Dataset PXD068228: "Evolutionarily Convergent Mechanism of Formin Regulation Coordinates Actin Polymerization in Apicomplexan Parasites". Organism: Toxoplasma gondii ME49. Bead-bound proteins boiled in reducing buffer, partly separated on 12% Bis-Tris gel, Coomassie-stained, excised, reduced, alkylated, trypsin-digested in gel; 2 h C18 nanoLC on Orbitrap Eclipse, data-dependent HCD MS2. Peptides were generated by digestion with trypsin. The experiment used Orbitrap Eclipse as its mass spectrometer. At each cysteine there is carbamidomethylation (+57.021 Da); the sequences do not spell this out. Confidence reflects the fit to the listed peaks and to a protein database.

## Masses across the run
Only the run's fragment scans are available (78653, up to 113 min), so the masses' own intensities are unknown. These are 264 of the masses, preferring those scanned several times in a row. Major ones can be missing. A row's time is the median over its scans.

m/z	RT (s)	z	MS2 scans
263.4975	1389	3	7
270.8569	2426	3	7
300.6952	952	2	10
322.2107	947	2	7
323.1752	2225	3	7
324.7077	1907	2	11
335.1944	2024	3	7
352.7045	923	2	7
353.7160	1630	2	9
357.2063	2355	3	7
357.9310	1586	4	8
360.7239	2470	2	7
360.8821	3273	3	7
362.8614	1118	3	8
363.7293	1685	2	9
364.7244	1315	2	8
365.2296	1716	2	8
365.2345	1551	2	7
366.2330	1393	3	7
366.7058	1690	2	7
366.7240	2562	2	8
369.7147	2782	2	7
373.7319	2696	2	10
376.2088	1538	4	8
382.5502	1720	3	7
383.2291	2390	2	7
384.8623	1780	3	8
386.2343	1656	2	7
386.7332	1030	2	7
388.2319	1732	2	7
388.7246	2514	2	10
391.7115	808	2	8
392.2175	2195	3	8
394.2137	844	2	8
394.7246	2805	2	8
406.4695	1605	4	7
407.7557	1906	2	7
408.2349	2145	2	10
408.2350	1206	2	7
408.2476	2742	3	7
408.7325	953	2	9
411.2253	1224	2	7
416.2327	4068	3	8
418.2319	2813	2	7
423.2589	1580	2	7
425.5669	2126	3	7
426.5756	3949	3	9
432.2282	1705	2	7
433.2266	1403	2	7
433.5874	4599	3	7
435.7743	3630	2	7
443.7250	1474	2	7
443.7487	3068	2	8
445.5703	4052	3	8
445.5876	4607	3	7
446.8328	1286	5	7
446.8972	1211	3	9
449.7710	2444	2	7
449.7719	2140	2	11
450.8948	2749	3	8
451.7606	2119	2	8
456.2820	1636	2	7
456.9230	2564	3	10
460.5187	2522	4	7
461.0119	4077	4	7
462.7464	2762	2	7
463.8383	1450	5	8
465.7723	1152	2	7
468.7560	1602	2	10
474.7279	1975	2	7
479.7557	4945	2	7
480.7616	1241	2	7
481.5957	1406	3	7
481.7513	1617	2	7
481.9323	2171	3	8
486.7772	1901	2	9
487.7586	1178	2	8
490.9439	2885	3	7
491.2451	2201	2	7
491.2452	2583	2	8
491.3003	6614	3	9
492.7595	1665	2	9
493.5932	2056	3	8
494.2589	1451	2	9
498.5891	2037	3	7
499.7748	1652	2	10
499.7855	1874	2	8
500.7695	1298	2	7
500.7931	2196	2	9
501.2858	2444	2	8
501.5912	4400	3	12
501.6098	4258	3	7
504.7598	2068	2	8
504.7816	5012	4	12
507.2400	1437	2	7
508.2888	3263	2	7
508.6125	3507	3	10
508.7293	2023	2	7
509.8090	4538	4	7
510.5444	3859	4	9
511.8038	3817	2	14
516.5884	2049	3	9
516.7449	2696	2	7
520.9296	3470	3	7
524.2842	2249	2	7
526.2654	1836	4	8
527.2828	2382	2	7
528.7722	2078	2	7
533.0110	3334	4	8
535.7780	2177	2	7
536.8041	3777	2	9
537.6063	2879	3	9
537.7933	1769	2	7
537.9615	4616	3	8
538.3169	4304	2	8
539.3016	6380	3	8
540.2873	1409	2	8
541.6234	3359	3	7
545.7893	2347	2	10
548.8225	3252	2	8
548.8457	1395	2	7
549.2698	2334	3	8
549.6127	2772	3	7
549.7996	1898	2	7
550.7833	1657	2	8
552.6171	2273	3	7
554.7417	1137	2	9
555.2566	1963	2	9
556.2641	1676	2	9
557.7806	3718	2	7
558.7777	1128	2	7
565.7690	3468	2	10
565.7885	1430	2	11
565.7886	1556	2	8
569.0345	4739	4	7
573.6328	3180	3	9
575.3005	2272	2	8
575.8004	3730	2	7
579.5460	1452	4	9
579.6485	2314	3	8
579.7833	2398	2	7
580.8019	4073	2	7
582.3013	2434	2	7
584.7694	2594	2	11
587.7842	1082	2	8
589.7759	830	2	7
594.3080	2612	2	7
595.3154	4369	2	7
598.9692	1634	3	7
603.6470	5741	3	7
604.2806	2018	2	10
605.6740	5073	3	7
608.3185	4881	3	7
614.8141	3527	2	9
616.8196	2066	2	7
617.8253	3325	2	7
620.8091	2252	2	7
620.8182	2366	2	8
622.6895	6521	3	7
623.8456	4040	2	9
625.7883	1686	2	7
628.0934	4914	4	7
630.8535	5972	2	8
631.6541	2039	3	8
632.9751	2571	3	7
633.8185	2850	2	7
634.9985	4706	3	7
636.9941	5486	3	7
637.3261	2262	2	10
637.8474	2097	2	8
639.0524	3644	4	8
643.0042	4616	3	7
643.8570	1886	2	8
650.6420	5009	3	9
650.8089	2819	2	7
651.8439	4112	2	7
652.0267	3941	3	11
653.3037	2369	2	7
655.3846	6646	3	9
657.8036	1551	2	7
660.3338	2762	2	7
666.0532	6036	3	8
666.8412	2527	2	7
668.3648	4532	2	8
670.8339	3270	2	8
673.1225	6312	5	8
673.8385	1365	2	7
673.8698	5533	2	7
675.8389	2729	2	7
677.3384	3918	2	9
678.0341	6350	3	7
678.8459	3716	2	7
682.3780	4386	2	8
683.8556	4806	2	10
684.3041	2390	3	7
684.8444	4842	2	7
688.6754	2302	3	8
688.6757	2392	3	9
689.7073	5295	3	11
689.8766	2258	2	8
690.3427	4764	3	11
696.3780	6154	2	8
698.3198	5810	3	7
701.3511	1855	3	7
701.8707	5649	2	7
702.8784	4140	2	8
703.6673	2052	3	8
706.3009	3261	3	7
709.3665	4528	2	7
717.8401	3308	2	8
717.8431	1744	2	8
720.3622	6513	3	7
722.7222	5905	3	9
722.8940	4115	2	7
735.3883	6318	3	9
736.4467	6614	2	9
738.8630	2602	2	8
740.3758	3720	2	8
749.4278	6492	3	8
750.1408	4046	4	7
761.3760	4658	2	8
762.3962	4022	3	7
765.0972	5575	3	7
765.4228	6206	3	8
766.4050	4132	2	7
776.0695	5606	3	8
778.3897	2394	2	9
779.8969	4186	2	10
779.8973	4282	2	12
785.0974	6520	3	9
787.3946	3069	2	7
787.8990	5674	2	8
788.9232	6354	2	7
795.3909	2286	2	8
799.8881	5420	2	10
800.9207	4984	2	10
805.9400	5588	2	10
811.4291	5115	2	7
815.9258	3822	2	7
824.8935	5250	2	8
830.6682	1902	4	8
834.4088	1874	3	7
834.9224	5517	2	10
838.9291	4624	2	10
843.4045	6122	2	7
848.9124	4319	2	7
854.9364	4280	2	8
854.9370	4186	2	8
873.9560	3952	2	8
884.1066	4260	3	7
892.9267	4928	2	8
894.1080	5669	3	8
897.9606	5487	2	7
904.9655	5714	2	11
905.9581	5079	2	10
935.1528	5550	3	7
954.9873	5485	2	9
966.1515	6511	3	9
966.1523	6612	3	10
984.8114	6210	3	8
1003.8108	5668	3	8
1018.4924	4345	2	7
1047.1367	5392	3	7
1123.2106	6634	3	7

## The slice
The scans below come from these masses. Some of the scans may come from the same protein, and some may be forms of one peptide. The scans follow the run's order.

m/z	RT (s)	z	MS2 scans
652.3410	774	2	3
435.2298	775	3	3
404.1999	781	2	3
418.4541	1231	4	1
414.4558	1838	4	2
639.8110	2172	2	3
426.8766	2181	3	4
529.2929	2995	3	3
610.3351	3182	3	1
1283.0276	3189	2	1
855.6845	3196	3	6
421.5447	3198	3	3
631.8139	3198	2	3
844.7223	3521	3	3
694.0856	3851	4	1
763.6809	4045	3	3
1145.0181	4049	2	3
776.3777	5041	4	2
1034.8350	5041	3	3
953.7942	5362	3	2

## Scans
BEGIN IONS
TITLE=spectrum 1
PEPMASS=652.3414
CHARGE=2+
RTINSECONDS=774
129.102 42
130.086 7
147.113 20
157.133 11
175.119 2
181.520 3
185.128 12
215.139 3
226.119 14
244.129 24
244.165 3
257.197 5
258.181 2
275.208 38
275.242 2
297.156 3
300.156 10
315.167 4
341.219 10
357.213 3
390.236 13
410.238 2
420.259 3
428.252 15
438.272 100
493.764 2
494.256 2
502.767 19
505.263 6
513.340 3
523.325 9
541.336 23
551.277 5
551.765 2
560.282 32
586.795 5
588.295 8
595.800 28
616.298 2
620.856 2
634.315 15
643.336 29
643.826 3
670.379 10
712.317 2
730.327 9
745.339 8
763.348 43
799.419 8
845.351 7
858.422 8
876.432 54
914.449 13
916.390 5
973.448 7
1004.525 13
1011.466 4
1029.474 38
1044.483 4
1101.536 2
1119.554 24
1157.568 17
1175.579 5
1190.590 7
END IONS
Peak annotations: [(147.113, "y1+ +K"), (275.208, "y2+ +K"), (390.236, "y3+ +D"), (505.263, "y4+ +D"), (763.348, "y6+ +EE"), (876.432, "y7+ +I"), (1004.525, "y8+ +K"), (502.767, "y8++"), (1119.554, "y9+ +D"), (560.282, "y9++"), (1190.590, "y10+ +A"), (595.800, "y10++"), (185.128, "b2+ +LA"), (300.156, "b3+ +D"), (428.252, "b4+ +K"), (541.336, "b5+ +I"), (670.379, "b6+ +E"), (799.419, "b7+ +E"), (914.449, "b8+ +D"), (1029.474, "b9+ +D"), (1157.568, "b10+ +K"), (129.102, "y1-H2O+"), (130.086, "y1-NH3+"), (257.197, "y2-H2O+"), (258.181, "y2-NH3+"), (616.298, "y5-H2O+"), (745.339, "y6-H2O+"), (858.422, "y7-H2O+"), (493.764, "y8-H2O++"), (494.256, "y8-NH3++"), (1101.536, "y9-H2O+"), (551.277, "y9-H2O++"), (551.765, "y9-NH3++"), (586.795, "y10-H2O++"), (410.238, "b4-H2O+"), (523.325, "b5-H2O+"), (1011.466, "b9-H2O+"), (157.133, "a2+"), (513.340, "a5+"), (643.336, "parent-H2O++"), (643.826, "parent-NH3++"), (244.129, "int. DK"), (315.167, "int. ADK"), (357.213, "int. DKI")]
Possible identities:
1. LADKIEEDDKK - high

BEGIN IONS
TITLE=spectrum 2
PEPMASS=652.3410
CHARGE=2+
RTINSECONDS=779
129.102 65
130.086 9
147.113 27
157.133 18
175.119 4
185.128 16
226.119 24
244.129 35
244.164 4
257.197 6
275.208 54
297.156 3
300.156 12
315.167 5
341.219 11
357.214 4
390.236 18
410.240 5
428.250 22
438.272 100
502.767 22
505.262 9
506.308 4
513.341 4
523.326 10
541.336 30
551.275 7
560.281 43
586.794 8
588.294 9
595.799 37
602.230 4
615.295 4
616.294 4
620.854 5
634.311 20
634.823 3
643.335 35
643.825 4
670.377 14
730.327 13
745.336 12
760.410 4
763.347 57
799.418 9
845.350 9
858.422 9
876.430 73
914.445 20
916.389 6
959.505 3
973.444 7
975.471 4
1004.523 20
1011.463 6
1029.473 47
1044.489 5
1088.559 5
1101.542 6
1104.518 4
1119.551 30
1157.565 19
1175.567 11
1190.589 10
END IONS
The same precursor as scan 1 and at about the same time. Shared peaks include that scan's y6+, y7+, y8+, y8++, y9+, y9++, y10+ and y10++.
Peak annotations: [(147.113, "y1+ +K"), (275.208, "y2+ +K"), (390.236, "y3+ +D"), (505.262, "y4+ +D"), (763.347, "y6+ +EE"), (876.430, "y7+ +I"), (1004.523, "y8+ +K"), (502.767, "y8++"), (1119.551, "y9+ +D"), (560.281, "y9++"), (1190.589, "y10+ +A"), (595.799, "y10++"), (185.128, "b2+ +LA"), (300.156, "b3+ +D"), (428.250, "b4+ +K"), (541.336, "b5+ +I"), (670.377, "b6+ +E"), (799.418, "b7+ +E"), (914.445, "b8+ +D"), (1029.473, "b9+ +D"), (1157.565, "b10+ +K"), (129.102, "y1-H2O+"), (130.086, "y1-NH3+"), (257.197, "y2-H2O+"), (616.294, "y5-H2O+"), (745.336, "y6-H2O+"), (858.422, "y7-H2O+"), (1101.542, "y9-H2O+"), (551.275, "y9-H2O++"), (586.794, "y10-H2O++"), (410.240, "b4-H2O+"), (523.326, "b5-H2O+"), (1011.463, "b9-H2O+"), (157.133, "a2+"), (513.341, "a5+"), (643.335, "parent-H2O++"), (643.825, "parent-NH3++"), (244.129, "int. DK"), (315.167, "int. ADK"), (357.214, "int. DKI")]
Possible identities:
1. LADKIEEDDKK - high

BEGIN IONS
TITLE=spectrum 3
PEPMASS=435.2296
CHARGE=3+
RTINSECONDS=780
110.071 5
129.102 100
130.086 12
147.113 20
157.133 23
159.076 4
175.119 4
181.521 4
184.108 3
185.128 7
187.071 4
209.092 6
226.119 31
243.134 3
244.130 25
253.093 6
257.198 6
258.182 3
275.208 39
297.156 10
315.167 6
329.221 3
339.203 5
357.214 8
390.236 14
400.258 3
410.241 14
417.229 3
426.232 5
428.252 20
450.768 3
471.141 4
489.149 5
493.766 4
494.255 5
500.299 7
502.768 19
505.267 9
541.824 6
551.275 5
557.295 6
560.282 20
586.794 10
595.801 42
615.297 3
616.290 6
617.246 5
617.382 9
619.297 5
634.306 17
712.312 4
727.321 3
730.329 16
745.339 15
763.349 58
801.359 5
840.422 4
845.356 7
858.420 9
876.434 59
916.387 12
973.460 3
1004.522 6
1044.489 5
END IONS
The same neutral mass as scan 2, at another charge and at about the same time. The peaks in common include that scan's y3+, y4+, y6+, y7+, y8+, y8++, y9++ and y10++.
Peak annotations: [(147.113, "y1+ +K"), (275.208, "y2+ +K"), (390.236, "y3+ +D"), (505.267, "y4+ +D"), (634.306, "y5+ +E"), (763.349, "y6+ +E"), (876.434, "y7+ +I"), (1004.522, "y8+ +K"), (502.768, "y8++"), (560.282, "y9++ +D"), (595.801, "y10++ +A"), (185.128, "b2+ +LA"), (428.252, "b4+ +DK"), (129.102, "y1-H2O+"), (130.086, "y1-NH3+"), (257.198, "y2-H2O+"), (258.182, "y2-NH3+"), (244.130, "y4-H2O++"), (616.290, "y5-H2O+"), (745.339, "y6-H2O+"), (858.420, "y7-H2O+"), (493.766, "y8-H2O++"), (494.255, "y8-NH3++"), (551.275, "y9-H2O++"), (586.794, "y10-H2O++"), (410.241, "b4-H2O+"), (157.133, "a2+"), (400.258, "a4+"), (159.076, "int. AD-CO"), (187.071, "int. AD"), (243.134, "int. IE"), (315.167, "int. ADK"), (357.214, "int. DKI"), (489.149, "int. EEDD")]
Possible identities:
1. LADKIEEDDKK - high

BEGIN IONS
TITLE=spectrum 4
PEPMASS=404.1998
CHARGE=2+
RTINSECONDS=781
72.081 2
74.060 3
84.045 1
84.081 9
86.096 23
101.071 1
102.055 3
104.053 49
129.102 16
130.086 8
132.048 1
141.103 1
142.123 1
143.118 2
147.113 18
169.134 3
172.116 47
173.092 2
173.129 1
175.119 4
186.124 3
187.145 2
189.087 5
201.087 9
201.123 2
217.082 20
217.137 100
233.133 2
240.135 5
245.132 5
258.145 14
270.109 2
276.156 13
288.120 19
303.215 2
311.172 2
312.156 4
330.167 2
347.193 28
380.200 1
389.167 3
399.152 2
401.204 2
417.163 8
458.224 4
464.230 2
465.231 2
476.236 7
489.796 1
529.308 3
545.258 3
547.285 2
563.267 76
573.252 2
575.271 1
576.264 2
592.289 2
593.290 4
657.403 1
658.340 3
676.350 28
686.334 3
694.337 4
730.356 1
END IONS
Peak annotations: [(147.113, "y1+ +K"), (276.156, "y2+ +E"), (347.193, "y3+ +A"), (476.236, "y4+ +E"), (563.267, "y5+ +S"), (676.350, "y6+ +I"), (245.132, "b2+ +MI"), (129.102, "y1-H2O+"), (130.086, "y1-NH3+"), (258.145, "y2-H2O+"), (330.167, "y3-NH3+"), (458.224, "y4-H2O+"), (545.258, "y5-H2O+"), (658.340, "y6-H2O+"), (217.137, "a2+"), (173.092, "int. EA-CO"), (173.129, "int. IS-CO"), (189.087, "int. SE-CO"), (201.087, "int. EA"), (201.123, "int. IS"), (217.082, "int. SE"), (270.109, "int. SEA-H2O"), (288.120, "int. SEA"), (401.204, "int. ISEA"), (417.163, "int. SEAE"), (84.045, "imm. E-H2O"), (84.081, "imm. K-NH3"), (86.096, "imm. L/I"), (102.055, "imm. E"), (104.053, "imm. M")]
Possible identities:
1. MISEAEK - high

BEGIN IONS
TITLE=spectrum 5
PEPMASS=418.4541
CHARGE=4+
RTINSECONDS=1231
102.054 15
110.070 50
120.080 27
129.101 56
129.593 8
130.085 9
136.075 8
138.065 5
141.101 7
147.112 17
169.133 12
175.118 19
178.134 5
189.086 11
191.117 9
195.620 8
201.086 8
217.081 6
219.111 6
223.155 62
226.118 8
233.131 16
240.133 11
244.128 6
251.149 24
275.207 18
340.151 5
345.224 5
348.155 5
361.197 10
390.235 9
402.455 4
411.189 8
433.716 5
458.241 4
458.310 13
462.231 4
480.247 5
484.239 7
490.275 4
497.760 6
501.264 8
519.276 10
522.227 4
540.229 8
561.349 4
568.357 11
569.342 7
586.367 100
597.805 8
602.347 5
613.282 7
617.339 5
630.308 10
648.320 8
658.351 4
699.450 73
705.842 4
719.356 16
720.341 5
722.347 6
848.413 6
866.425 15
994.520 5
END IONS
Peak annotations: [(147.112, "y1+ +K"), (275.207, "y2+ +K"), (390.235, "y3+ +D"), (195.620, "y3++"), (519.276, "y4+ +E"), (648.320, "y5+ +E"), (719.356, "y6+ +A"), (866.425, "y7+ +F"), (433.716, "y7++"), (994.520, "y8+ +K"), (497.760, "y8++"), (597.805, "y10++ +AE"), (705.842, "y12++ +SE"), (348.155, "b3+ +M(ox)IS"), (129.101, "y1-H2O+"), (130.085, "y1-NH3+"), (129.593, "y2-NH3++"), (501.264, "y4-H2O+"), (630.308, "y5-H2O+"), (848.413, "y7-H2O+"), (484.239, "b5-CH4SO+"), (613.282, "b6-CH4SO+"), (233.131, "a2+"), (402.455, "parent-CH4SO++++"), (102.054, "imm. E"), (120.080, "imm. F")]
Possible identities:
1. M(ox)ISEAEKFAEEDKK - high
Probably mixed in: HIQLAVR [z=2] - y1+ 175.118, b2+ 251.149, y3+ 345.224, y4+ 458.310, y5+ 586.367, y6+ 699.450

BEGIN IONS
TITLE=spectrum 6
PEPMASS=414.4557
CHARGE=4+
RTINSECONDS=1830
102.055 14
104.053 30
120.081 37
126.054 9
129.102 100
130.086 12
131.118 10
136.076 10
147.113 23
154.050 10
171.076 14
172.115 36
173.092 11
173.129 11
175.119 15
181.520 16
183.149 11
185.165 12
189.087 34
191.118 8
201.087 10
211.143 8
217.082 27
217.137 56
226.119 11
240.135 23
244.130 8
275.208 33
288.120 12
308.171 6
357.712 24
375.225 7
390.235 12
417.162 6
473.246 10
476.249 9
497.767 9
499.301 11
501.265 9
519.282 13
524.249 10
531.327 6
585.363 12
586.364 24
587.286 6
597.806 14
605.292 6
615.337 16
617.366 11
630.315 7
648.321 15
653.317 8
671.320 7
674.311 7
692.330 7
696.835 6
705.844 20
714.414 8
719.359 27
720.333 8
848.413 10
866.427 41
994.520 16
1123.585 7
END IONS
Against scan 5, the neutral mass is about 15.99 Da lighter. Recurring here: that scan's y4+, y5+, y6+, y7+, y8+, y8++, y10++ and y12++.
Peak annotations: [(147.113, "y1+ +K"), (275.208, "y2+ +K"), (390.235, "y3+ +D"), (519.282, "y4+ +E"), (648.321, "y5+ +E"), (719.359, "y6+ +A"), (866.427, "y7+ +F"), (994.520, "y8+ +K"), (497.767, "y8++"), (597.806, "y10++ +AE"), (705.844, "y12++ +SE"), (129.102, "y1-H2O+"), (130.086, "y1-NH3+"), (501.265, "y4-H2O+"), (630.315, "y5-H2O+"), (848.413, "y7-H2O+"), (653.317, "y11-H2O++"), (696.835, "y12-H2O++"), (217.137, "a2+"), (288.120, "int. SEA"), (417.162, "int. SEAE"), (476.249, "int. AEKF"), (102.055, "imm. E"), (104.053, "imm. M"), (120.081, "imm. F")]
Possible identities:
1. MISEAEKFAEEDKK - high

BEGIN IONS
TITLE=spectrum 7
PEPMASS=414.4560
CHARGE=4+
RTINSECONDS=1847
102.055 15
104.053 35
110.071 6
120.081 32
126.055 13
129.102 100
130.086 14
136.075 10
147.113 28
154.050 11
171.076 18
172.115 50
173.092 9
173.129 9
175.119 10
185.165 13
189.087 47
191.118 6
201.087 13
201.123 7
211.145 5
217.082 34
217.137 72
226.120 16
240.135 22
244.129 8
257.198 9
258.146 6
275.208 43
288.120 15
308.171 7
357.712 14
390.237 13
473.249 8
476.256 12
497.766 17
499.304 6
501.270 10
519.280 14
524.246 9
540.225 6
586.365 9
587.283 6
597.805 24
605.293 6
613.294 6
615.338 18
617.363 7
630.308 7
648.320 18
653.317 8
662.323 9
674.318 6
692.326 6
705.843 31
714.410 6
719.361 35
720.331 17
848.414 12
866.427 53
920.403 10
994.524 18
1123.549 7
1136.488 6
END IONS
The same precursor as scan 6 and at about the same time. The peaks in common include scan 6's y4+, y5+, y6+, y7+, y8+, y8++, y10++ and y12++.
Peak annotations: [(147.113, "y1+ +K"), (275.208, "y2+ +K"), (390.237, "y3+ +D"), (519.280, "y4+ +E"), (648.320, "y5+ +E"), (719.361, "y6+ +A"), (866.427, "y7+ +F"), (994.524, "y8+ +K"), (497.766, "y8++"), (597.805, "y10++ +AE"), (662.323, "y11++ +E"), (705.843, "y12++ +S"), (129.102, "y1-H2O+"), (130.086, "y1-NH3+"), (257.198, "y2-H2O+"), (501.270, "y4-H2O+"), (630.308, "y5-H2O+"), (848.414, "y7-H2O+"), (653.317, "y11-H2O++"), (217.137, "a2+"), (173.092, "int. EA-CO"), (173.129, "int. IS-CO"), (189.087, "int. SE-CO"), (201.087, "int. EA"), (201.123, "int. IS"), (217.082, "int. SE"), (240.135, "int. EK-H2O"), (244.129, "int. DK"), (258.146, "int. EK"), (288.120, "int. SEA"), (102.055, "imm. E"), (104.053, "imm. M"), (120.081, "imm. F")]
Possible identities:
1. MISEAEKFAEEDKK - high

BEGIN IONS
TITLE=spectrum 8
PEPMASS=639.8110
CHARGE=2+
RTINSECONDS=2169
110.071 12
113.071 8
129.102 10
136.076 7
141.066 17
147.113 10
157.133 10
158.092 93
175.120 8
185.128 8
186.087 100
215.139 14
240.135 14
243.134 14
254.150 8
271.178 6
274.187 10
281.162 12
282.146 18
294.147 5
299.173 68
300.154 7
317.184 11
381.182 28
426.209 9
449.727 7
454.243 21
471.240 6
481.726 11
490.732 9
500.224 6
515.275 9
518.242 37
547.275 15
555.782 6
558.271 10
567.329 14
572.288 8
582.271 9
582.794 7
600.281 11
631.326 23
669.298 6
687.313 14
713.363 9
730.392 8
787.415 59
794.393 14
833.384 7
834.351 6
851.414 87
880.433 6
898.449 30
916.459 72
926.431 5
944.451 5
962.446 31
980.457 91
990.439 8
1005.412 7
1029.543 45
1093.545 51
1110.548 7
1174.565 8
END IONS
Peak annotations: [(147.113, "y1+ +K"), (294.147, "y2+ +M(ox)"), (381.182, "y3+ +S"), (518.242, "y4+ +H"), (631.326, "y5+ +L"), (794.393, "y6+ +Y"), (851.414, "y7+ +G"), (426.209, "y7++"), (980.457, "y8+ +E"), (490.732, "y8++"), (1093.545, "y9+ +L"), (547.275, "y9++"), (582.794, "y10++ +A"), (186.087, "b2+ +NA"), (299.173, "b3+ +L"), (898.449, "b8+"), (449.727, "b8++"), (129.102, "y1-H2O+"), (317.184, "y3-CH4SO+"), (454.243, "y4-CH4SO+"), (567.329, "y5-CH4SO+"), (730.392, "y6-CH4SO+"), (787.415, "y7-CH4SO+"), (916.459, "y8-CH4SO+"), (962.446, "y8-H2O+"), (481.726, "y8-H2O++"), (1029.543, "y9-CH4SO+"), (515.275, "y9-CH4SO++"), (281.162, "b3-H2O+"), (282.146, "b3-NH3+"), (880.433, "b8-H2O+"), (158.092, "a2+"), (271.178, "a3+"), (157.133, "int. AL-CO"), (185.128, "int. AL"), (215.139, "int. LE-CO"), (243.134, "int. LE"), (471.240, "int. GYLH"), (110.071, "imm. H"), (136.076, "imm. Y")]
Possible identities:
1. NALEGYLHSM(ox)K - high

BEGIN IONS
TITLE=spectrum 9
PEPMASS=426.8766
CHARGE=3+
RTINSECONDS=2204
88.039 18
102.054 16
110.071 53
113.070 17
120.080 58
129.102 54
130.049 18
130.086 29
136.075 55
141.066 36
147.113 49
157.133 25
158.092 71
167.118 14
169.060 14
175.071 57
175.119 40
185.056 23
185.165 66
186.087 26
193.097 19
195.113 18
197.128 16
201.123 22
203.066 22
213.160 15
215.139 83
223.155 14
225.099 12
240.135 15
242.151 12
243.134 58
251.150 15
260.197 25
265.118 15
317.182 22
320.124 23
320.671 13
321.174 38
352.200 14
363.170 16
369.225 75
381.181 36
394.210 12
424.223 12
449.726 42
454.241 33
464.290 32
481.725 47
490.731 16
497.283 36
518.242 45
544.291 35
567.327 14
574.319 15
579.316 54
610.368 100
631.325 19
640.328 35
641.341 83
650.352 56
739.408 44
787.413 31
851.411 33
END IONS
Same neutral mass as scan 8, at another charge. Shared peaks include that scan's b2+, b8++, y1+, y3+, y4+, y5+, y7+ and y8++.
Peak annotations: [(147.113, "y1+ +K"), (381.181, "y3+ +SM(ox)"), (518.242, "y4+ +H"), (631.325, "y5+ +L"), (851.411, "y7+ +GY"), (490.731, "y8++ +E"), (186.087, "b2+ +NA"), (449.726, "b8++"), (129.102, "y1-H2O+"), (130.086, "y1-NH3+"), (317.182, "y3-CH4SO+"), (363.170, "y3-H2O+"), (454.241, "y4-CH4SO+"), (567.327, "y5-CH4SO+"), (787.413, "y7-CH4SO+"), (481.725, "y8-H2O++"), (169.060, "b2-NH3+"), (158.092, "a2+"), (102.054, "imm. E"), (110.071, "imm. H"), (136.075, "imm. Y")]
Possible identities:
1. NALEGYLHSM(ox)K - high

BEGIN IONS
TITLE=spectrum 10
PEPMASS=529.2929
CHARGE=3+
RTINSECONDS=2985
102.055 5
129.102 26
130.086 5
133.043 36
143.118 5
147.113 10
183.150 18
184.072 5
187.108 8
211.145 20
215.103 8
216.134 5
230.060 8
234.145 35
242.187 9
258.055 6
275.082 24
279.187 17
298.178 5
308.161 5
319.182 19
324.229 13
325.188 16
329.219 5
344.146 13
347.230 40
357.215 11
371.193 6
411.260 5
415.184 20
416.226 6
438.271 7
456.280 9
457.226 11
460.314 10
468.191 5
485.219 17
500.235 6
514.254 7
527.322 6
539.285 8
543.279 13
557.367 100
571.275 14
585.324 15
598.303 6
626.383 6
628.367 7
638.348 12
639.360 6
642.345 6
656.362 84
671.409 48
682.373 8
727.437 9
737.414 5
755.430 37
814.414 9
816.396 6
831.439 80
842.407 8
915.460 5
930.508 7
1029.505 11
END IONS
Peak annotations: [(147.113, "y1+ +K"), (234.145, "y2+ +S"), (347.230, "y3+ +I"), (460.314, "y4+ +I"), (557.367, "y5+ +P"), (279.187, "y5++"), (671.409, "y6+ +N"), (831.439, "y7+ +C"), (416.226, "y7++"), (930.508, "y8+ +V"), (242.187, "b2+ +LK"), (357.215, "b3+ +D"), (456.280, "b4+ +V"), (585.324, "b5+ +E"), (656.362, "b6+ +A"), (755.430, "b7+ +V"), (915.460, "b8+ +C"), (1029.505, "b9+ +N"), (129.102, "y1-H2O+"), (130.086, "y1-NH3+"), (216.134, "y2-H2O+"), (814.414, "y7-NH3+"), (438.271, "b4-H2O+"), (638.348, "b6-H2O+"), (737.414, "b7-H2O+"), (329.219, "a3+"), (628.367, "a6+"), (727.437, "a7+"), (183.150, "int. PI-CO"), (187.108, "int. DV-CO"), (211.145, "int. PI"), (215.103, "int. DV"), (275.082, "int. CN"), (324.229, "int. PII"), (325.188, "int. NPI"), (344.146, "int. DVE"), (411.260, "int. PIIS"), (415.184, "int. DVEA"), (485.219, "int. CNPI"), (102.055, "imm. E"), (133.043, "imm. C(cam)")]
Possible identities:
1. LKDVEAVCNPIISK - high

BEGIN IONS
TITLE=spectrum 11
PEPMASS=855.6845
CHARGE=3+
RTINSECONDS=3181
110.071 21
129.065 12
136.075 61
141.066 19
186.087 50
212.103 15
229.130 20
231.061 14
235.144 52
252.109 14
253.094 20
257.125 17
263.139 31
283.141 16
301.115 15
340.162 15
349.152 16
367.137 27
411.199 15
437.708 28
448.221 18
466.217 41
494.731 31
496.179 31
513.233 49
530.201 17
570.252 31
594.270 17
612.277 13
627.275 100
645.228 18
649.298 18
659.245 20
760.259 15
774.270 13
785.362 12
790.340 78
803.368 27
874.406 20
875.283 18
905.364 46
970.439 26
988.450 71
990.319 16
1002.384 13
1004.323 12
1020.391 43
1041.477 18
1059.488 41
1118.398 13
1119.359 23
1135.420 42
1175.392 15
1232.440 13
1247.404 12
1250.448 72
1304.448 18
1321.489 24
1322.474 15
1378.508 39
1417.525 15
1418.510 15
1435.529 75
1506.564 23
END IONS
Peak annotations: [(513.233, "y4+"), (570.252, "y5+ +G"), (627.275, "y6+ +G"), (790.340, "y7+ +Y"), (905.364, "y8+ +D"), (1020.391, "y9+ +D"), (1135.420, "y10+ +D"), (1250.448, "y11+ +D"), (1321.489, "y12+ +A"), (1378.508, "y13+ +G"), (1435.529, "y14+ +G"), (1506.564, "y15+ +A"), (263.139, "b2+ +VY"), (448.221, "b4+ +GQ"), (649.298, "b7+ +SGG"), (803.368, "b9+ +PG"), (874.406, "b10+ +A"), (988.450, "b12+ +GG"), (1059.488, "b13+ +A"), (1002.384, "y9-H2O+"), (1232.440, "y11-H2O+"), (1417.525, "y14-H2O+"), (785.362, "b9-H2O+"), (970.439, "b12-H2O+"), (1041.477, "b13-H2O+"), (235.144, "a2+"), (129.065, "int. GA"), (186.087, "int. GQ"), (212.103, "int. GGP"), (231.061, "int. DD"), (252.109, "int. GGH"), (253.094, "int. HD"), (257.125, "int. AGGA"), (283.141, "int. GPGA"), (301.115, "int. GGAD"), (340.162, "int. PGAGG"), (349.152, "int. YGQ"), (367.137, "int. GGHD"), (411.199, "int. PGAGGA"), (110.071, "imm. H"), (136.075, "imm. Y")]
Possible identities:
1. VYGQSGGPGAGGAAGGADDDDYGGHDEL - high

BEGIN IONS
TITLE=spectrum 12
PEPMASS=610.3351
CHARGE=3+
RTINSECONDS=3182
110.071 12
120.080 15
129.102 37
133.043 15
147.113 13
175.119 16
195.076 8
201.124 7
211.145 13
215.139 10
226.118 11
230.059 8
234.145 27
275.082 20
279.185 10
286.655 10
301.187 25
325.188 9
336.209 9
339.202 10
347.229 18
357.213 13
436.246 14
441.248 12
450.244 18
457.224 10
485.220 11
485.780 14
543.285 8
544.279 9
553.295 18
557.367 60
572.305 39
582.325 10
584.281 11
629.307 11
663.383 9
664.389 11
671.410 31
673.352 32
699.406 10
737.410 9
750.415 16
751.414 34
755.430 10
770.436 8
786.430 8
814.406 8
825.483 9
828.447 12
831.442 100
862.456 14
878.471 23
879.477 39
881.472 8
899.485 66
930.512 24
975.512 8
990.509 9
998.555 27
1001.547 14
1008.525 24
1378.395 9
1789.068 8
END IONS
Compared with scan 10, the neutral mass is about 243.13 Da heavier. Recurring here: that scan's y1+, y2+, y3+, y5+, y5++, y6+, y7+ and y8+. Shifted by that mass: that scan's b4+ to 699.406 (b6+ here), b5+ to 828.447 (b7+ here), b6+ to 899.485 (b8+ here), b7+ to 998.555 (b9+ here).
Peak annotations: [(147.113, "y1+ +K"), (234.145, "y2+ +S"), (347.229, "y3+ +I"), (557.367, "y5+ +PI"), (279.185, "y5++"), (671.410, "y6+ +N"), (336.209, "y6++"), (831.442, "y7+ +C"), (930.512, "y8+ +V"), (1001.547, "y9+ +A"), (357.213, "b3+ +DKL"), (699.406, "b6+ +KDV"), (828.447, "b7+ +E"), (899.485, "b8+ +A"), (450.244, "b8++"), (998.555, "b9+ +V"), (129.102, "y1-H2O+"), (814.406, "y7-NH3+"), (226.118, "b2-H2O+"), (339.202, "b3-H2O+"), (582.325, "b5-H2O+"), (881.472, "b8-H2O+"), (201.124, "int. IS"), (211.145, "int. PI"), (275.082, "int. CN"), (325.188, "int. NPI"), (485.220, "int. CNPI"), (133.043, "imm. C(cam)")]
Possible identities:
1. DKLKDVEAVCNPIISK - high

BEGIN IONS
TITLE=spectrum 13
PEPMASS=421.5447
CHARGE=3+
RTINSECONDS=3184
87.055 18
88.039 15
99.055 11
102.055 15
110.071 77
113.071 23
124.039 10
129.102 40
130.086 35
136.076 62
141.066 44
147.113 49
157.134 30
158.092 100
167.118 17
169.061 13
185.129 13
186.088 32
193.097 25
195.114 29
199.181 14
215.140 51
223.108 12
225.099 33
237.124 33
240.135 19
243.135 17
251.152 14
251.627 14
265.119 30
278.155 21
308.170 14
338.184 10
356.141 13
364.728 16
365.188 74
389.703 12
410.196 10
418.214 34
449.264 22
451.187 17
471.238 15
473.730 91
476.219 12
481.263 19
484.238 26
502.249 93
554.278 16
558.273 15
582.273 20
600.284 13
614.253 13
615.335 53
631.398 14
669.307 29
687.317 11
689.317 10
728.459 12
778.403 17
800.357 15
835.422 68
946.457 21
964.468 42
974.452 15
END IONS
Compared with scan 8, this peptide measures about 16.00 Da lighter. The peaks in common include that scan's b2+ and y1+. Moved by the same mass: scan 8's y2+ to 278.155, y3+ to 365.188, y4+ to 502.249, y5+ to 615.335, y6+ to 778.403.
Peak annotations: [(147.113, "y1+ +K"), (278.155, "y2+ +M"), (365.188, "y3+ +S"), (502.249, "y4+ +H"), (251.627, "y4++"), (615.335, "y5+ +L"), (308.170, "y5++"), (778.403, "y6+ +Y"), (389.703, "y6++"), (835.422, "y7+ +G"), (418.214, "y7++"), (964.468, "y8+ +E"), (186.088, "b2+ +NA"), (129.102, "y1-H2O+"), (130.086, "y1-NH3+"), (484.238, "y4-H2O+"), (946.457, "y8-H2O+"), (473.730, "y8-H2O++"), (169.061, "b2-NH3+"), (87.055, "a1+"), (158.092, "a2+"), (157.134, "int. AL-CO"), (185.129, "int. AL"), (215.140, "int. LE-CO"), (225.099, "int. HS"), (243.135, "int. LE"), (251.152, "int. LH"), (338.184, "int. LHS"), (356.141, "int. HSM"), (471.238, "int. GYLH"), (102.055, "imm. E"), (110.071, "imm. H"), (136.076, "imm. Y")]
Possible identities:
1. NALEGYLHSMK - high

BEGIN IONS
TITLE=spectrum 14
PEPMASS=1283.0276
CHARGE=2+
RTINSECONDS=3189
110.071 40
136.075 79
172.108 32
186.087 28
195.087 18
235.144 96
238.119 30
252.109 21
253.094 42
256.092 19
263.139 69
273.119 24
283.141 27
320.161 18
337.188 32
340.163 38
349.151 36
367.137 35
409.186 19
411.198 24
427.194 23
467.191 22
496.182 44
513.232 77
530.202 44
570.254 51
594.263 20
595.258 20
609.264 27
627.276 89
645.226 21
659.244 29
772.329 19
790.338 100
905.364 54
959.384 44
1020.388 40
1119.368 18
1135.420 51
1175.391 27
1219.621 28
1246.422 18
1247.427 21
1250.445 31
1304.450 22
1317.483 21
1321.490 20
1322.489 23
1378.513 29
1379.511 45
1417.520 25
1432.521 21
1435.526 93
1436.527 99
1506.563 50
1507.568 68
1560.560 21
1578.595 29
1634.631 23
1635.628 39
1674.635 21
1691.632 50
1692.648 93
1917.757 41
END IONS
Same neutral mass as scan 11, in a different charge state and at about the same time. Recurring here: scan 11's y8+, y9+, y10+, y11+, y12+, y13+, y14+ and y15+.
Peak annotations: [(513.232, "y4+"), (570.254, "y5+ +G"), (627.276, "y6+ +G"), (790.338, "y7+ +Y"), (905.364, "y8+ +D"), (1020.388, "y9+ +D"), (1135.420, "y10+ +D"), (1250.445, "y11+ +D"), (1321.490, "y12+ +A"), (1378.513, "y13+ +G"), (1435.526, "y14+ +G"), (1506.563, "y15+ +A"), (1634.631, "y17+ +GA"), (1691.632, "y18+ +G"), (263.139, "b2+ +VY"), (320.161, "b3+ +G"), (609.264, "y6-H2O+"), (772.329, "y7-H2O+"), (1417.520, "y14-H2O+"), (235.144, "a2+"), (186.087, "int. GQ"), (195.087, "int. GH"), (252.109, "int. GGH"), (253.094, "int. HD"), (273.119, "int. GQS"), (283.141, "int. GPGA"), (340.163, "int. PGAGG"), (349.151, "int. YGQ"), (367.137, "int. GGHD"), (411.198, "int. PGAGGA"), (110.071, "imm. H"), (136.075, "imm. Y"), (1322.489, "y12+ M+1"), (1379.511, "y13+ M+1"), (1436.527, "y14+ M+1"), (1507.568, "y15+ M+1"), (1635.628, "y17+ M+1"), (1692.648, "y18+ M+1")]
Possible identities:
1. VYGQSGGPGAGGAAGGADDDDYGGHDEL - high

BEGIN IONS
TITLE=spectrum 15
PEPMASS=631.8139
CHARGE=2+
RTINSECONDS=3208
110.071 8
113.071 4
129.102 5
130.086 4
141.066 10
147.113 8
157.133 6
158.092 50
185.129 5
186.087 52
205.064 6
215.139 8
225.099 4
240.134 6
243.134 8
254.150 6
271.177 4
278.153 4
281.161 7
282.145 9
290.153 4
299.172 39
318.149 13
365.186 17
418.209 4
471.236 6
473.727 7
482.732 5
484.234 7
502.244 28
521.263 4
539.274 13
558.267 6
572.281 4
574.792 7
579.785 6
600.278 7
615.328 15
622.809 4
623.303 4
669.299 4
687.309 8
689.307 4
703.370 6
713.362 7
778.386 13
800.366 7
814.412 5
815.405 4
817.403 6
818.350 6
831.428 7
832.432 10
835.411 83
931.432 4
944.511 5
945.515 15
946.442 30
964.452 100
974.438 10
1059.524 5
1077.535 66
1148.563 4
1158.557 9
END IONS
Same neutral mass as scan 13, in a different charge state and at about the same time. The peaks in common include that scan's y2+, y3+, y4+, y5+, y6+, y7+, y7++ and y8+.
Peak annotations: [(147.113, "y1+ +K"), (278.153, "y2+ +M"), (365.186, "y3+ +S"), (502.244, "y4+ +H"), (615.328, "y5+ +L"), (778.386, "y6+ +Y"), (835.411, "y7+ +G"), (418.209, "y7++"), (964.452, "y8+ +E"), (482.732, "y8++"), (1077.535, "y9+ +L"), (539.274, "y9++"), (574.792, "y10++ +A"), (186.087, "b2+ +NA"), (299.172, "b3+ +L"), (129.102, "y1-H2O+"), (130.086, "y1-NH3+"), (484.234, "y4-H2O+"), (817.403, "y7-H2O+"), (946.442, "y8-H2O+"), (473.727, "y8-H2O++"), (1059.524, "y9-H2O+"), (281.161, "b3-H2O+"), (282.145, "b3-NH3+"), (158.092, "a2+"), (271.177, "a3+"), (622.809, "parent-H2O++"), (623.303, "parent-NH3++"), (157.133, "int. AL-CO"), (185.129, "int. AL"), (215.139, "int. LE-CO"), (225.099, "int. HS"), (243.134, "int. LE"), (471.236, "int. GYLH"), (110.071, "imm. H")]
Possible identities:
1. NALEGYLHSMK - high

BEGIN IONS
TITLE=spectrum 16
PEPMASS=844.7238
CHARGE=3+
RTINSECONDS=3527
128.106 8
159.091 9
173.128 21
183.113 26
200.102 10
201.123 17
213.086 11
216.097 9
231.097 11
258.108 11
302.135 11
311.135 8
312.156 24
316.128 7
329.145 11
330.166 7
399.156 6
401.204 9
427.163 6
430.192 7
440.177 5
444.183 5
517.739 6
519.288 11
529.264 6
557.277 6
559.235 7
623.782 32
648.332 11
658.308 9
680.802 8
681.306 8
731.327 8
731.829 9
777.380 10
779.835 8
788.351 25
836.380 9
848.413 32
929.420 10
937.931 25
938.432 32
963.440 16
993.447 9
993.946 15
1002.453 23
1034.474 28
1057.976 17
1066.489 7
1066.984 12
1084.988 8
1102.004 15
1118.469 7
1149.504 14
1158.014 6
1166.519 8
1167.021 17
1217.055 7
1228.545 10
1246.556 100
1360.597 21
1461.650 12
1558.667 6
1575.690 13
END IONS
Peak annotations: [(519.288, "y4+"), (648.332, "y5+ +E"), (777.380, "y6+ +E"), (848.413, "y7+ +A"), (963.440, "y8+ +D"), (1034.474, "y9+ +A"), (517.739, "y9++"), (1149.504, "y10+ +D"), (1246.556, "y11+ +P"), (623.782, "y11++"), (1360.597, "y12+ +N"), (680.802, "y12++"), (1461.650, "y13+ +T"), (731.327, "y13++"), (1575.690, "y14+ +N"), (788.351, "y14++"), (937.931, "y16++ +WL"), (1002.453, "y17++ +E"), (1066.489, "y18++ +Q"), (1102.004, "y19++ +A"), (1166.519, "y20++ +E"), (1217.055, "y21++ +T"), (201.123, "b2+ +VT"), (330.166, "b3+ +E"), (401.204, "b4+ +A"), (529.264, "b5+ +Q"), (658.308, "b6+ +E"), (1228.545, "y11-H2O+"), (1558.667, "y14-NH3+"), (779.835, "y14-NH3++"), (836.380, "y15-NH3++"), (929.420, "y16-NH3++"), (993.447, "y17-H2O++"), (993.946, "y17-NH3++"), (1057.976, "y18-NH3++"), (1158.014, "y20-NH3++"), (183.113, "b2-H2O+"), (312.156, "b3-H2O+"), (173.128, "a2+"), (200.102, "int. AQ"), (213.086, "int. PD"), (216.097, "int. NT"), (231.097, "int. TE"), (258.108, "int. QE"), (302.135, "int. TEA"), (311.135, "int. EAQ-H2O"), (316.128, "int. EW"), (329.145, "int. EAQ"), (430.192, "int. TEAQ"), (557.277, "int. QEWL"), (159.091, "imm. W"), (681.306, "y12++ M+1"), (731.829, "y13++ M+1"), (938.432, "y16++ M+1"), (1066.984, "y18++ M+1"), (1167.021, "y20++ M+1")]
Possible identities:
1. VTEAQEWLNTNPDADAEETRDK - high

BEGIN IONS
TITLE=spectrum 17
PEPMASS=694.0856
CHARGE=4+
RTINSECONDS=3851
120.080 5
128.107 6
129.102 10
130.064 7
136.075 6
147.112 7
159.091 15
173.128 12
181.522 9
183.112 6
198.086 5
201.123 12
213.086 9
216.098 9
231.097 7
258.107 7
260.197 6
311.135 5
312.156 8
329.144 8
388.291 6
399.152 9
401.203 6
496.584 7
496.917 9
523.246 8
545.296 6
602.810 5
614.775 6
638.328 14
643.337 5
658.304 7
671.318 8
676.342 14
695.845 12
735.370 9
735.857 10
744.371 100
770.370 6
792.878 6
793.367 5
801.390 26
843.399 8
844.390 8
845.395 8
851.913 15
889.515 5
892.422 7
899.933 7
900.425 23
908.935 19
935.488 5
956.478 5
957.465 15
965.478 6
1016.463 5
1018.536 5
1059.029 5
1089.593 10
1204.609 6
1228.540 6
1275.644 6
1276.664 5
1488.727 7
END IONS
Against scan 16, this peptide measures about 241.16 Da heavier. Shared peaks include scan 16's b2+, b4+ and b6+. Moved by the same mass, divided by the ion's charge: scan 16's y5+ to 889.515 (y7+ here), y7+ to 1089.593 (y9+ here), y8+ to 1204.609 (y10+ here), y9+ to 1275.644 (y11+ here), y9++ to 638.328 (y11++ here).
Peak annotations: [(147.112, "y1+ +K"), (260.197, "y2+ +L"), (388.291, "y3+ +K"), (889.515, "y7+"), (1089.593, "y9+ +AE"), (545.296, "y9++"), (1204.609, "y10+ +D"), (602.810, "y10++"), (1275.644, "y11+ +A"), (638.328, "y11++"), (695.845, "y12++ +D"), (744.371, "y13++ +P"), (496.584, "y13+++"), (801.390, "y14++ +N"), (851.913, "y15++ +T"), (908.935, "y16++ +N"), (965.478, "y17++ +L"), (201.123, "b2+ +VT"), (401.203, "b4+ +EA"), (658.304, "b6+ +QE"), (844.390, "b7+ +W"), (957.465, "b8+ +L"), (129.102, "y1-H2O+"), (735.370, "y13-H2O++"), (735.857, "y13-NH3++"), (792.878, "y14-NH3++"), (843.399, "y15-NH3++"), (899.933, "y16-H2O++"), (900.425, "y16-NH3++"), (956.478, "y17-H2O++"), (183.112, "b2-H2O+"), (312.156, "b3-H2O+"), (173.128, "a2+"), (198.086, "int. NT-H2O"), (213.086, "int. PD"), (216.098, "int. NT"), (231.097, "int. TE"), (258.107, "int. QE"), (311.135, "int. EAQ-H2O"), (329.144, "int. EAQ"), (399.152, "int. PDAD"), (159.091, "imm. W"), (496.917, "y13+++ M+1"), (845.395, "b7+ M+1")]
Possible identities:
1. VTEAQEWLNTNPDADAEETRDKLK - high

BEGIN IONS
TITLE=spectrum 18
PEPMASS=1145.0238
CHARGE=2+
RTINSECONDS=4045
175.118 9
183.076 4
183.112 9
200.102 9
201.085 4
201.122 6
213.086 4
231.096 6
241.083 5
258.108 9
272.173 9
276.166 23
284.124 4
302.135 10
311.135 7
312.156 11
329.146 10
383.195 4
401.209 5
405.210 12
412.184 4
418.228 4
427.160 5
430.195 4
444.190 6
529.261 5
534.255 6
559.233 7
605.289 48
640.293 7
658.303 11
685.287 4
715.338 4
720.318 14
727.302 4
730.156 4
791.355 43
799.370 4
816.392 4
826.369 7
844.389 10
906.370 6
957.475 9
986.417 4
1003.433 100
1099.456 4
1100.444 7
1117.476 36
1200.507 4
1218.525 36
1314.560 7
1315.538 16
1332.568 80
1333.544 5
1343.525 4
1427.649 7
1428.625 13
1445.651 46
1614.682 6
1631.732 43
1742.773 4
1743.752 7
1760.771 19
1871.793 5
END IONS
Compared with scan 16, the neutral mass is about 243.12 Da lighter. Shared peaks include that scan's b2+, b4+, b5+ and b6+. Moved by the same mass: that scan's y4+ to 276.166 (y2+ here), y5+ to 405.210 (y3+ here), y6+ to 534.255 (y4+ here), y7+ to 605.289 (y5+ here), y8+ to 720.318 (y6+ here).
Peak annotations: [(175.118, "y1+ +R"), (276.166, "y2+ +T"), (405.210, "y3+ +E"), (534.255, "y4+ +E"), (605.289, "y5+ +A"), (720.318, "y6+ +D"), (791.355, "y7+ +A"), (906.370, "y8+ +D"), (1003.433, "y9+ +P"), (1117.476, "y10+ +N"), (559.233, "y10++"), (1218.525, "y11+ +T"), (1332.568, "y12+ +N"), (1445.651, "y13+ +L"), (1631.732, "y14+ +W"), (1760.771, "y15+ +E"), (201.122, "b2+ +VT"), (401.209, "b4+ +EA"), (529.261, "b5+ +Q"), (658.303, "b6+ +E"), (844.389, "b7+ +W"), (957.475, "b8+ +L"), (986.417, "y9-NH3+"), (1099.456, "y10-H2O+"), (1100.444, "y10-NH3+"), (1200.507, "y11-H2O+"), (1314.560, "y12-H2O+"), (1315.538, "y12-NH3+"), (1427.649, "y13-H2O+"), (1428.625, "y13-NH3+"), (1614.682, "y14-NH3+"), (1742.773, "y15-H2O+"), (1743.752, "y15-NH3+"), (1871.793, "y16-NH3+"), (183.112, "b2-H2O+"), (312.156, "b3-H2O+"), (383.195, "b4-H2O+"), (640.293, "b6-H2O+"), (826.369, "b7-H2O+"), (816.392, "a7+"), (183.076, "int. EA-H2O"), (200.102, "int. AQ"), (201.085, "int. EA"), (213.086, "int. PD"), (231.096, "int. TE"), (258.108, "int. QE"), (284.124, "int. PDA"), (302.135, "int. TEA"), (311.135, "int. EAQ-H2O"), (329.146, "int. EAQ"), (430.195, "int. TEAQ"), (444.190, "int. QEW")]
Possible identities:
1. VTEAQEWLNTNPDADAEETR - fairly high

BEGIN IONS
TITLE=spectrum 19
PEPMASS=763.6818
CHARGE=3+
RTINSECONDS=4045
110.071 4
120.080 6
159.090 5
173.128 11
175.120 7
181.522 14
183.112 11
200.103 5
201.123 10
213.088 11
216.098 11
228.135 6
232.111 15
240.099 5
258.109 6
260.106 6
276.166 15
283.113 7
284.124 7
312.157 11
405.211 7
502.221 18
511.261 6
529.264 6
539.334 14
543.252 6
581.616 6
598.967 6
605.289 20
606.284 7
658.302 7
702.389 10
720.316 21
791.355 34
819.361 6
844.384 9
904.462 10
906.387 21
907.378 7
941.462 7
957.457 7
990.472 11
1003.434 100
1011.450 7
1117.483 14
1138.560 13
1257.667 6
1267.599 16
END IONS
Same neutral mass as scan 18, at another charge and at about the same time. The peaks in common include scan 18's y2+, y3+, y5+, y6+, y7+, y8+, y9+ and y10+.
Peak annotations: [(175.120, "y1+ +R"), (276.166, "y2+ +T"), (405.211, "y3+ +E"), (605.289, "y5+ +AE"), (720.316, "y6+ +D"), (791.355, "y7+ +A"), (906.387, "y8+ +D"), (1003.434, "y9+ +P"), (502.221, "y9++"), (1117.483, "y10+ +N"), (201.123, "b2+ +VT"), (529.264, "b5+ +EAQ"), (658.302, "b6+ +E"), (844.384, "b7+ +W"), (957.457, "b8+ +L"), (183.112, "b2-H2O+"), (312.157, "b3-H2O+"), (511.261, "b5-H2O+"), (173.128, "a2+"), (200.103, "int. AQ"), (213.088, "int. PD"), (216.098, "int. NT"), (228.135, "int. LN"), (240.099, "int. QE-H2O"), (258.109, "int. QE"), (284.124, "int. PDA"), (159.090, "imm. W")]
Possible identities:
1. VTEAQEWLNTNPDADAEETR - high

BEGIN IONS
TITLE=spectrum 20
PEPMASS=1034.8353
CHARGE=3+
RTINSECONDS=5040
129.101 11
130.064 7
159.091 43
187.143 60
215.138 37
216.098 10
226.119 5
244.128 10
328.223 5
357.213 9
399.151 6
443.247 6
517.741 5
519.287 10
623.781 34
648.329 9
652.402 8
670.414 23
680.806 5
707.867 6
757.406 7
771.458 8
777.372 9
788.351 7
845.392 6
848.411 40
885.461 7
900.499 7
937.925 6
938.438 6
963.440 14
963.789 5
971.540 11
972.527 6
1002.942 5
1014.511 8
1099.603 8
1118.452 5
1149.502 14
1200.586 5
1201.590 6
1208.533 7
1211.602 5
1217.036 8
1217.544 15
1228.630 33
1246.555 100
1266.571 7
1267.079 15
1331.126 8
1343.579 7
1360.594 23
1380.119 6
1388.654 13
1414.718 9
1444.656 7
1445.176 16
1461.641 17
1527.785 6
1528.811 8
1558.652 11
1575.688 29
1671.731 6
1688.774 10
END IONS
Compared with scan 16, the neutral mass is about 570.33 Da heavier. The peaks in common include that scan's y11++, y12+, y12++, y13+, y14+, y14++, y16++ and y21++. Moved by the same mass: scan 16's b2+ to 771.458 (b7+ here), b3+ to 900.499 (b8+ here), b4+ to 971.540 (b9+ here), b5+ to 1099.603 (b10+ here), b6+ to 1228.630 (b11+ here).
Peak annotations: [(519.287, "y4+"), (648.329, "y5+ +E"), (777.372, "y6+ +E"), (848.411, "y7+ +A"), (963.440, "y8+ +D"), (517.741, "y9++ +A"), (1149.502, "y10+ +D"), (1246.555, "y11+ +P"), (623.781, "y11++"), (1360.594, "y12+ +N"), (680.806, "y12++"), (1461.641, "y13+ +T"), (1575.688, "y14+ +N"), (788.351, "y14++"), (1688.774, "y15+ +L"), (937.925, "y16++ +W"), (1217.036, "y21++"), (1266.571, "y22++ +V"), (1444.656, "y25++ +LDK"), (215.138, "b2+ +TI"), (328.223, "b3+ +L"), (443.247, "b4+ +D"), (670.414, "b6+ +KV"), (771.458, "b7+ +T"), (900.499, "b8+ +E"), (971.540, "b9+ +A"), (1099.603, "b10+ +Q"), (1228.630, "b11+ +E"), (1414.718, "b12+ +W"), (707.867, "b12++"), (1527.785, "b13+ +L"), (129.101, "y1-H2O+"), (244.128, "y2-H2O+"), (1343.579, "y12-NH3+"), (1558.652, "y14-NH3+"), (1671.731, "y15-NH3+"), (1208.533, "y21-NH3++"), (652.402, "b6-H2O+"), (1211.602, "b11-NH3+"), (187.143, "a2+"), (216.098, "int. NT"), (357.213, "int. LDK"), (399.151, "int. PDAD"), (159.091, "imm. W"), (1217.544, "y21++ M+1"), (1267.079, "y22++ M+1")]
Possible identities:
1. TILDKVTEAQEWLNTNPDADAEETRDK - high

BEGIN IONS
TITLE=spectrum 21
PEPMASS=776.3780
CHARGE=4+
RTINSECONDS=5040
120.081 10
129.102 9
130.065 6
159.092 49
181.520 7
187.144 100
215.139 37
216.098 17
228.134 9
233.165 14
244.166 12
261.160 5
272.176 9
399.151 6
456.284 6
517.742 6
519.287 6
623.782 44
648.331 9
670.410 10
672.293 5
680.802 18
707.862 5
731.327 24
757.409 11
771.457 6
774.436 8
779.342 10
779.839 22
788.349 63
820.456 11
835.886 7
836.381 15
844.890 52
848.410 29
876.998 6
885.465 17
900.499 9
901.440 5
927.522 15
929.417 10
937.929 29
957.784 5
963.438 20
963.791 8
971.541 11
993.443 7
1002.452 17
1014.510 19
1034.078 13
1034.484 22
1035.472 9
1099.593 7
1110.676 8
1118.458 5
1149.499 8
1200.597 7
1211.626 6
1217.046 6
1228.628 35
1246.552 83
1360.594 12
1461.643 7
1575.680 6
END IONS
The same neutral mass as scan 20, at another charge and at about the same time. Shared peaks include scan 20's y11++, y12+, y12++, y13+, y14+, y14++, y16++ and y21++.
Peak annotations: [(519.287, "y4+"), (648.331, "y5+ +E"), (848.410, "y7+ +AE"), (963.438, "y8+ +D"), (1034.484, "y9+ +A"), (517.742, "y9++"), (1149.499, "y10+ +D"), (1246.552, "y11+ +P"), (623.782, "y11++"), (1360.594, "y12+ +N"), (680.802, "y12++"), (1461.643, "y13+ +T"), (731.327, "y13++"), (1575.680, "y14+ +N"), (788.349, "y14++"), (844.890, "y15++ +L"), (937.929, "y16++ +W"), (1002.452, "y17++ +E"), (1217.046, "y21++"), (215.139, "b2+ +TI"), (670.410, "b6+"), (771.457, "b7+ +T"), (900.499, "b8+ +E"), (971.541, "b9+ +A"), (1099.593, "b10+ +Q"), (1228.628, "b11+ +E"), (707.862, "b12++ +W"), (129.102, "y1-H2O+"), (672.293, "y12-NH3++"), (779.342, "y14-H2O++"), (779.839, "y14-NH3++"), (835.886, "y15-H2O++"), (836.381, "y15-NH3++"), (929.417, "y16-NH3++"), (993.443, "y17-H2O++"), (1211.626, "b11-NH3+"), (187.144, "a2+"), (216.098, "int. NT"), (228.134, "int. LN"), (399.151, "int. PDAD"), (456.284, "int. LDKV"), (159.092, "imm. W")]
Possible identities:
1. TILDKVTEAQEWLNTNPDADAEETRDK - high

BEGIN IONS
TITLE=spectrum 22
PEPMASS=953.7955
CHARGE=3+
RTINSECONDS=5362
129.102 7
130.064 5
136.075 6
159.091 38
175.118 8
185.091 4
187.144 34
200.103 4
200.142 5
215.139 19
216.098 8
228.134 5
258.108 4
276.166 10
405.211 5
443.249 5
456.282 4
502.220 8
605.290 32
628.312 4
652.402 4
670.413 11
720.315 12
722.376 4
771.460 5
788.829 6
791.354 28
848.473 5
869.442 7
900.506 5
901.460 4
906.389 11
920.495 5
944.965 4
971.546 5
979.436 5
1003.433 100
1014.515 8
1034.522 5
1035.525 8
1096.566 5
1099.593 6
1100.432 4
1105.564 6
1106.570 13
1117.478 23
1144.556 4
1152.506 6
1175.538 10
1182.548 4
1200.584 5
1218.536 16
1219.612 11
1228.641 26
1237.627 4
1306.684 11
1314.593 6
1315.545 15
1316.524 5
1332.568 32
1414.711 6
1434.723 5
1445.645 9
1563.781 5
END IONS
Against scan 21, this peptide measures about 243.12 Da lighter. The peaks in common include scan 21's b2+, b6+, b7+, b8+, b9+, b10+ and b11+. Moved by the same mass: that scan's y4+ to 276.166 (y2+ here), y5+ to 405.211 (y3+ here), y7+ to 605.290 (y5+ here), y8+ to 720.315 (y6+ here), y9+ to 791.354 (y7+ here).
Peak annotations: [(175.118, "y1+ +R"), (276.166, "y2+ +T"), (405.211, "y3+ +E"), (605.290, "y5+ +AE"), (720.315, "y6+ +D"), (791.354, "y7+ +A"), (906.389, "y8+ +D"), (1003.433, "y9+ +P"), (502.220, "y9++"), (1117.478, "y10+ +N"), (1332.568, "y12+ +NT"), (1445.645, "y13+ +L"), (215.139, "b2+ +TI"), (443.249, "b4+ +LD"), (670.413, "b6+ +KV"), (771.460, "b7+ +T"), (900.506, "b8+ +E"), (971.546, "b9+ +A"), (1099.593, "b10+ +Q"), (1228.641, "b11+ +E"), (1414.711, "b12+ +W"), (1315.545, "y12-NH3+"), (652.402, "b6-H2O+"), (187.144, "a2+"), (200.103, "int. AQ"), (216.098, "int. NT"), (228.134, "int. LN"), (258.108, "int. QE"), (456.282, "int. LDKV"), (159.091, "imm. W")]
Possible identities:
1. TILDKVTEAQEWLNTNPDADAEETR - high

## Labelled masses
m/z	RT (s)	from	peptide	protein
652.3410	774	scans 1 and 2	LADKIEEDDKK	Chaperonin protein BiP (A0A125YJG5)
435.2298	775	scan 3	LADKIEEDDKK	Chaperonin protein BiP (A0A125YJG5)
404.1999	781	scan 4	MISEAEK	Chaperonin protein BiP (A0A125YJG5)
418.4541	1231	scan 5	M(ox)ISEAEKFAEEDKK	Chaperonin protein BiP (A0A125YJG5)
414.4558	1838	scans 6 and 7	MISEAEKFAEEDKK	Chaperonin protein BiP (A0A125YJG5)
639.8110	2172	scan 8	NALEGYLHSM(ox)K	Chaperonin protein BiP (A0A125YJG5)
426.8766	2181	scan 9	NALEGYLHSM(ox)K	Chaperonin protein BiP (A0A125YJG5)
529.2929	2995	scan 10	LKDVEAVCNPIISK	Chaperonin protein BiP (A0A125YJG5)
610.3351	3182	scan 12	DKLKDVEAVCNPIISK	Chaperonin protein BiP (A0A125YJG5)
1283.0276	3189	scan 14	VYGQSGGPGAGGAAGGADDDDYGGHDEL	Chaperonin protein BiP (A0A125YJG5)
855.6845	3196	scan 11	VYGQSGGPGAGGAAGGADDDDYGGHDEL	Chaperonin protein BiP (A0A125YJG5)
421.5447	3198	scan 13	NALEGYLHSMK	Chaperonin protein BiP (A0A125YJG5)
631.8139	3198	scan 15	NALEGYLHSMK	Chaperonin protein BiP (A0A125YJG5)
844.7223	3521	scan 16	VTEAQEWLNTNPDADAEETRDK	Chaperonin protein BiP (A0A125YJG5)
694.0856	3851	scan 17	VTEAQEWLNTNPDADAEETRDKLK	Chaperonin protein BiP (A0A125YJG5)
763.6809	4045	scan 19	VTEAQEWLNTNPDADAEETR	Chaperonin protein BiP (A0A125YJG5)
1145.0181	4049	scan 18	VTEAQEWLNTNPDADAEETR	Chaperonin protein BiP (A0A125YJG5)
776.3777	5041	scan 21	TILDKVTEAQEWLNTNPDADAEETRDK	Chaperonin protein BiP (A0A125YJG5)
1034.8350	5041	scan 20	TILDKVTEAQEWLNTNPDADAEETRDK	Chaperonin protein BiP (A0A125YJG5)
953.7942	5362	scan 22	TILDKVTEAQEWLNTNPDADAEETR	Chaperonin protein BiP (A0A125YJG5)

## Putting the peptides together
- Scans 1, 2, 3, 4, 5, 6, 7, 8, 9, 10, 11, 12, 13, 14, 15, 16, 17, 18, 19, 20, 21 and 22: 12 peptides of Chaperonin protein BiP (TGME49_311720, A0A125YJG5). These scans cover residues 548-561, 570-580 and 589-668 of its 668 residues.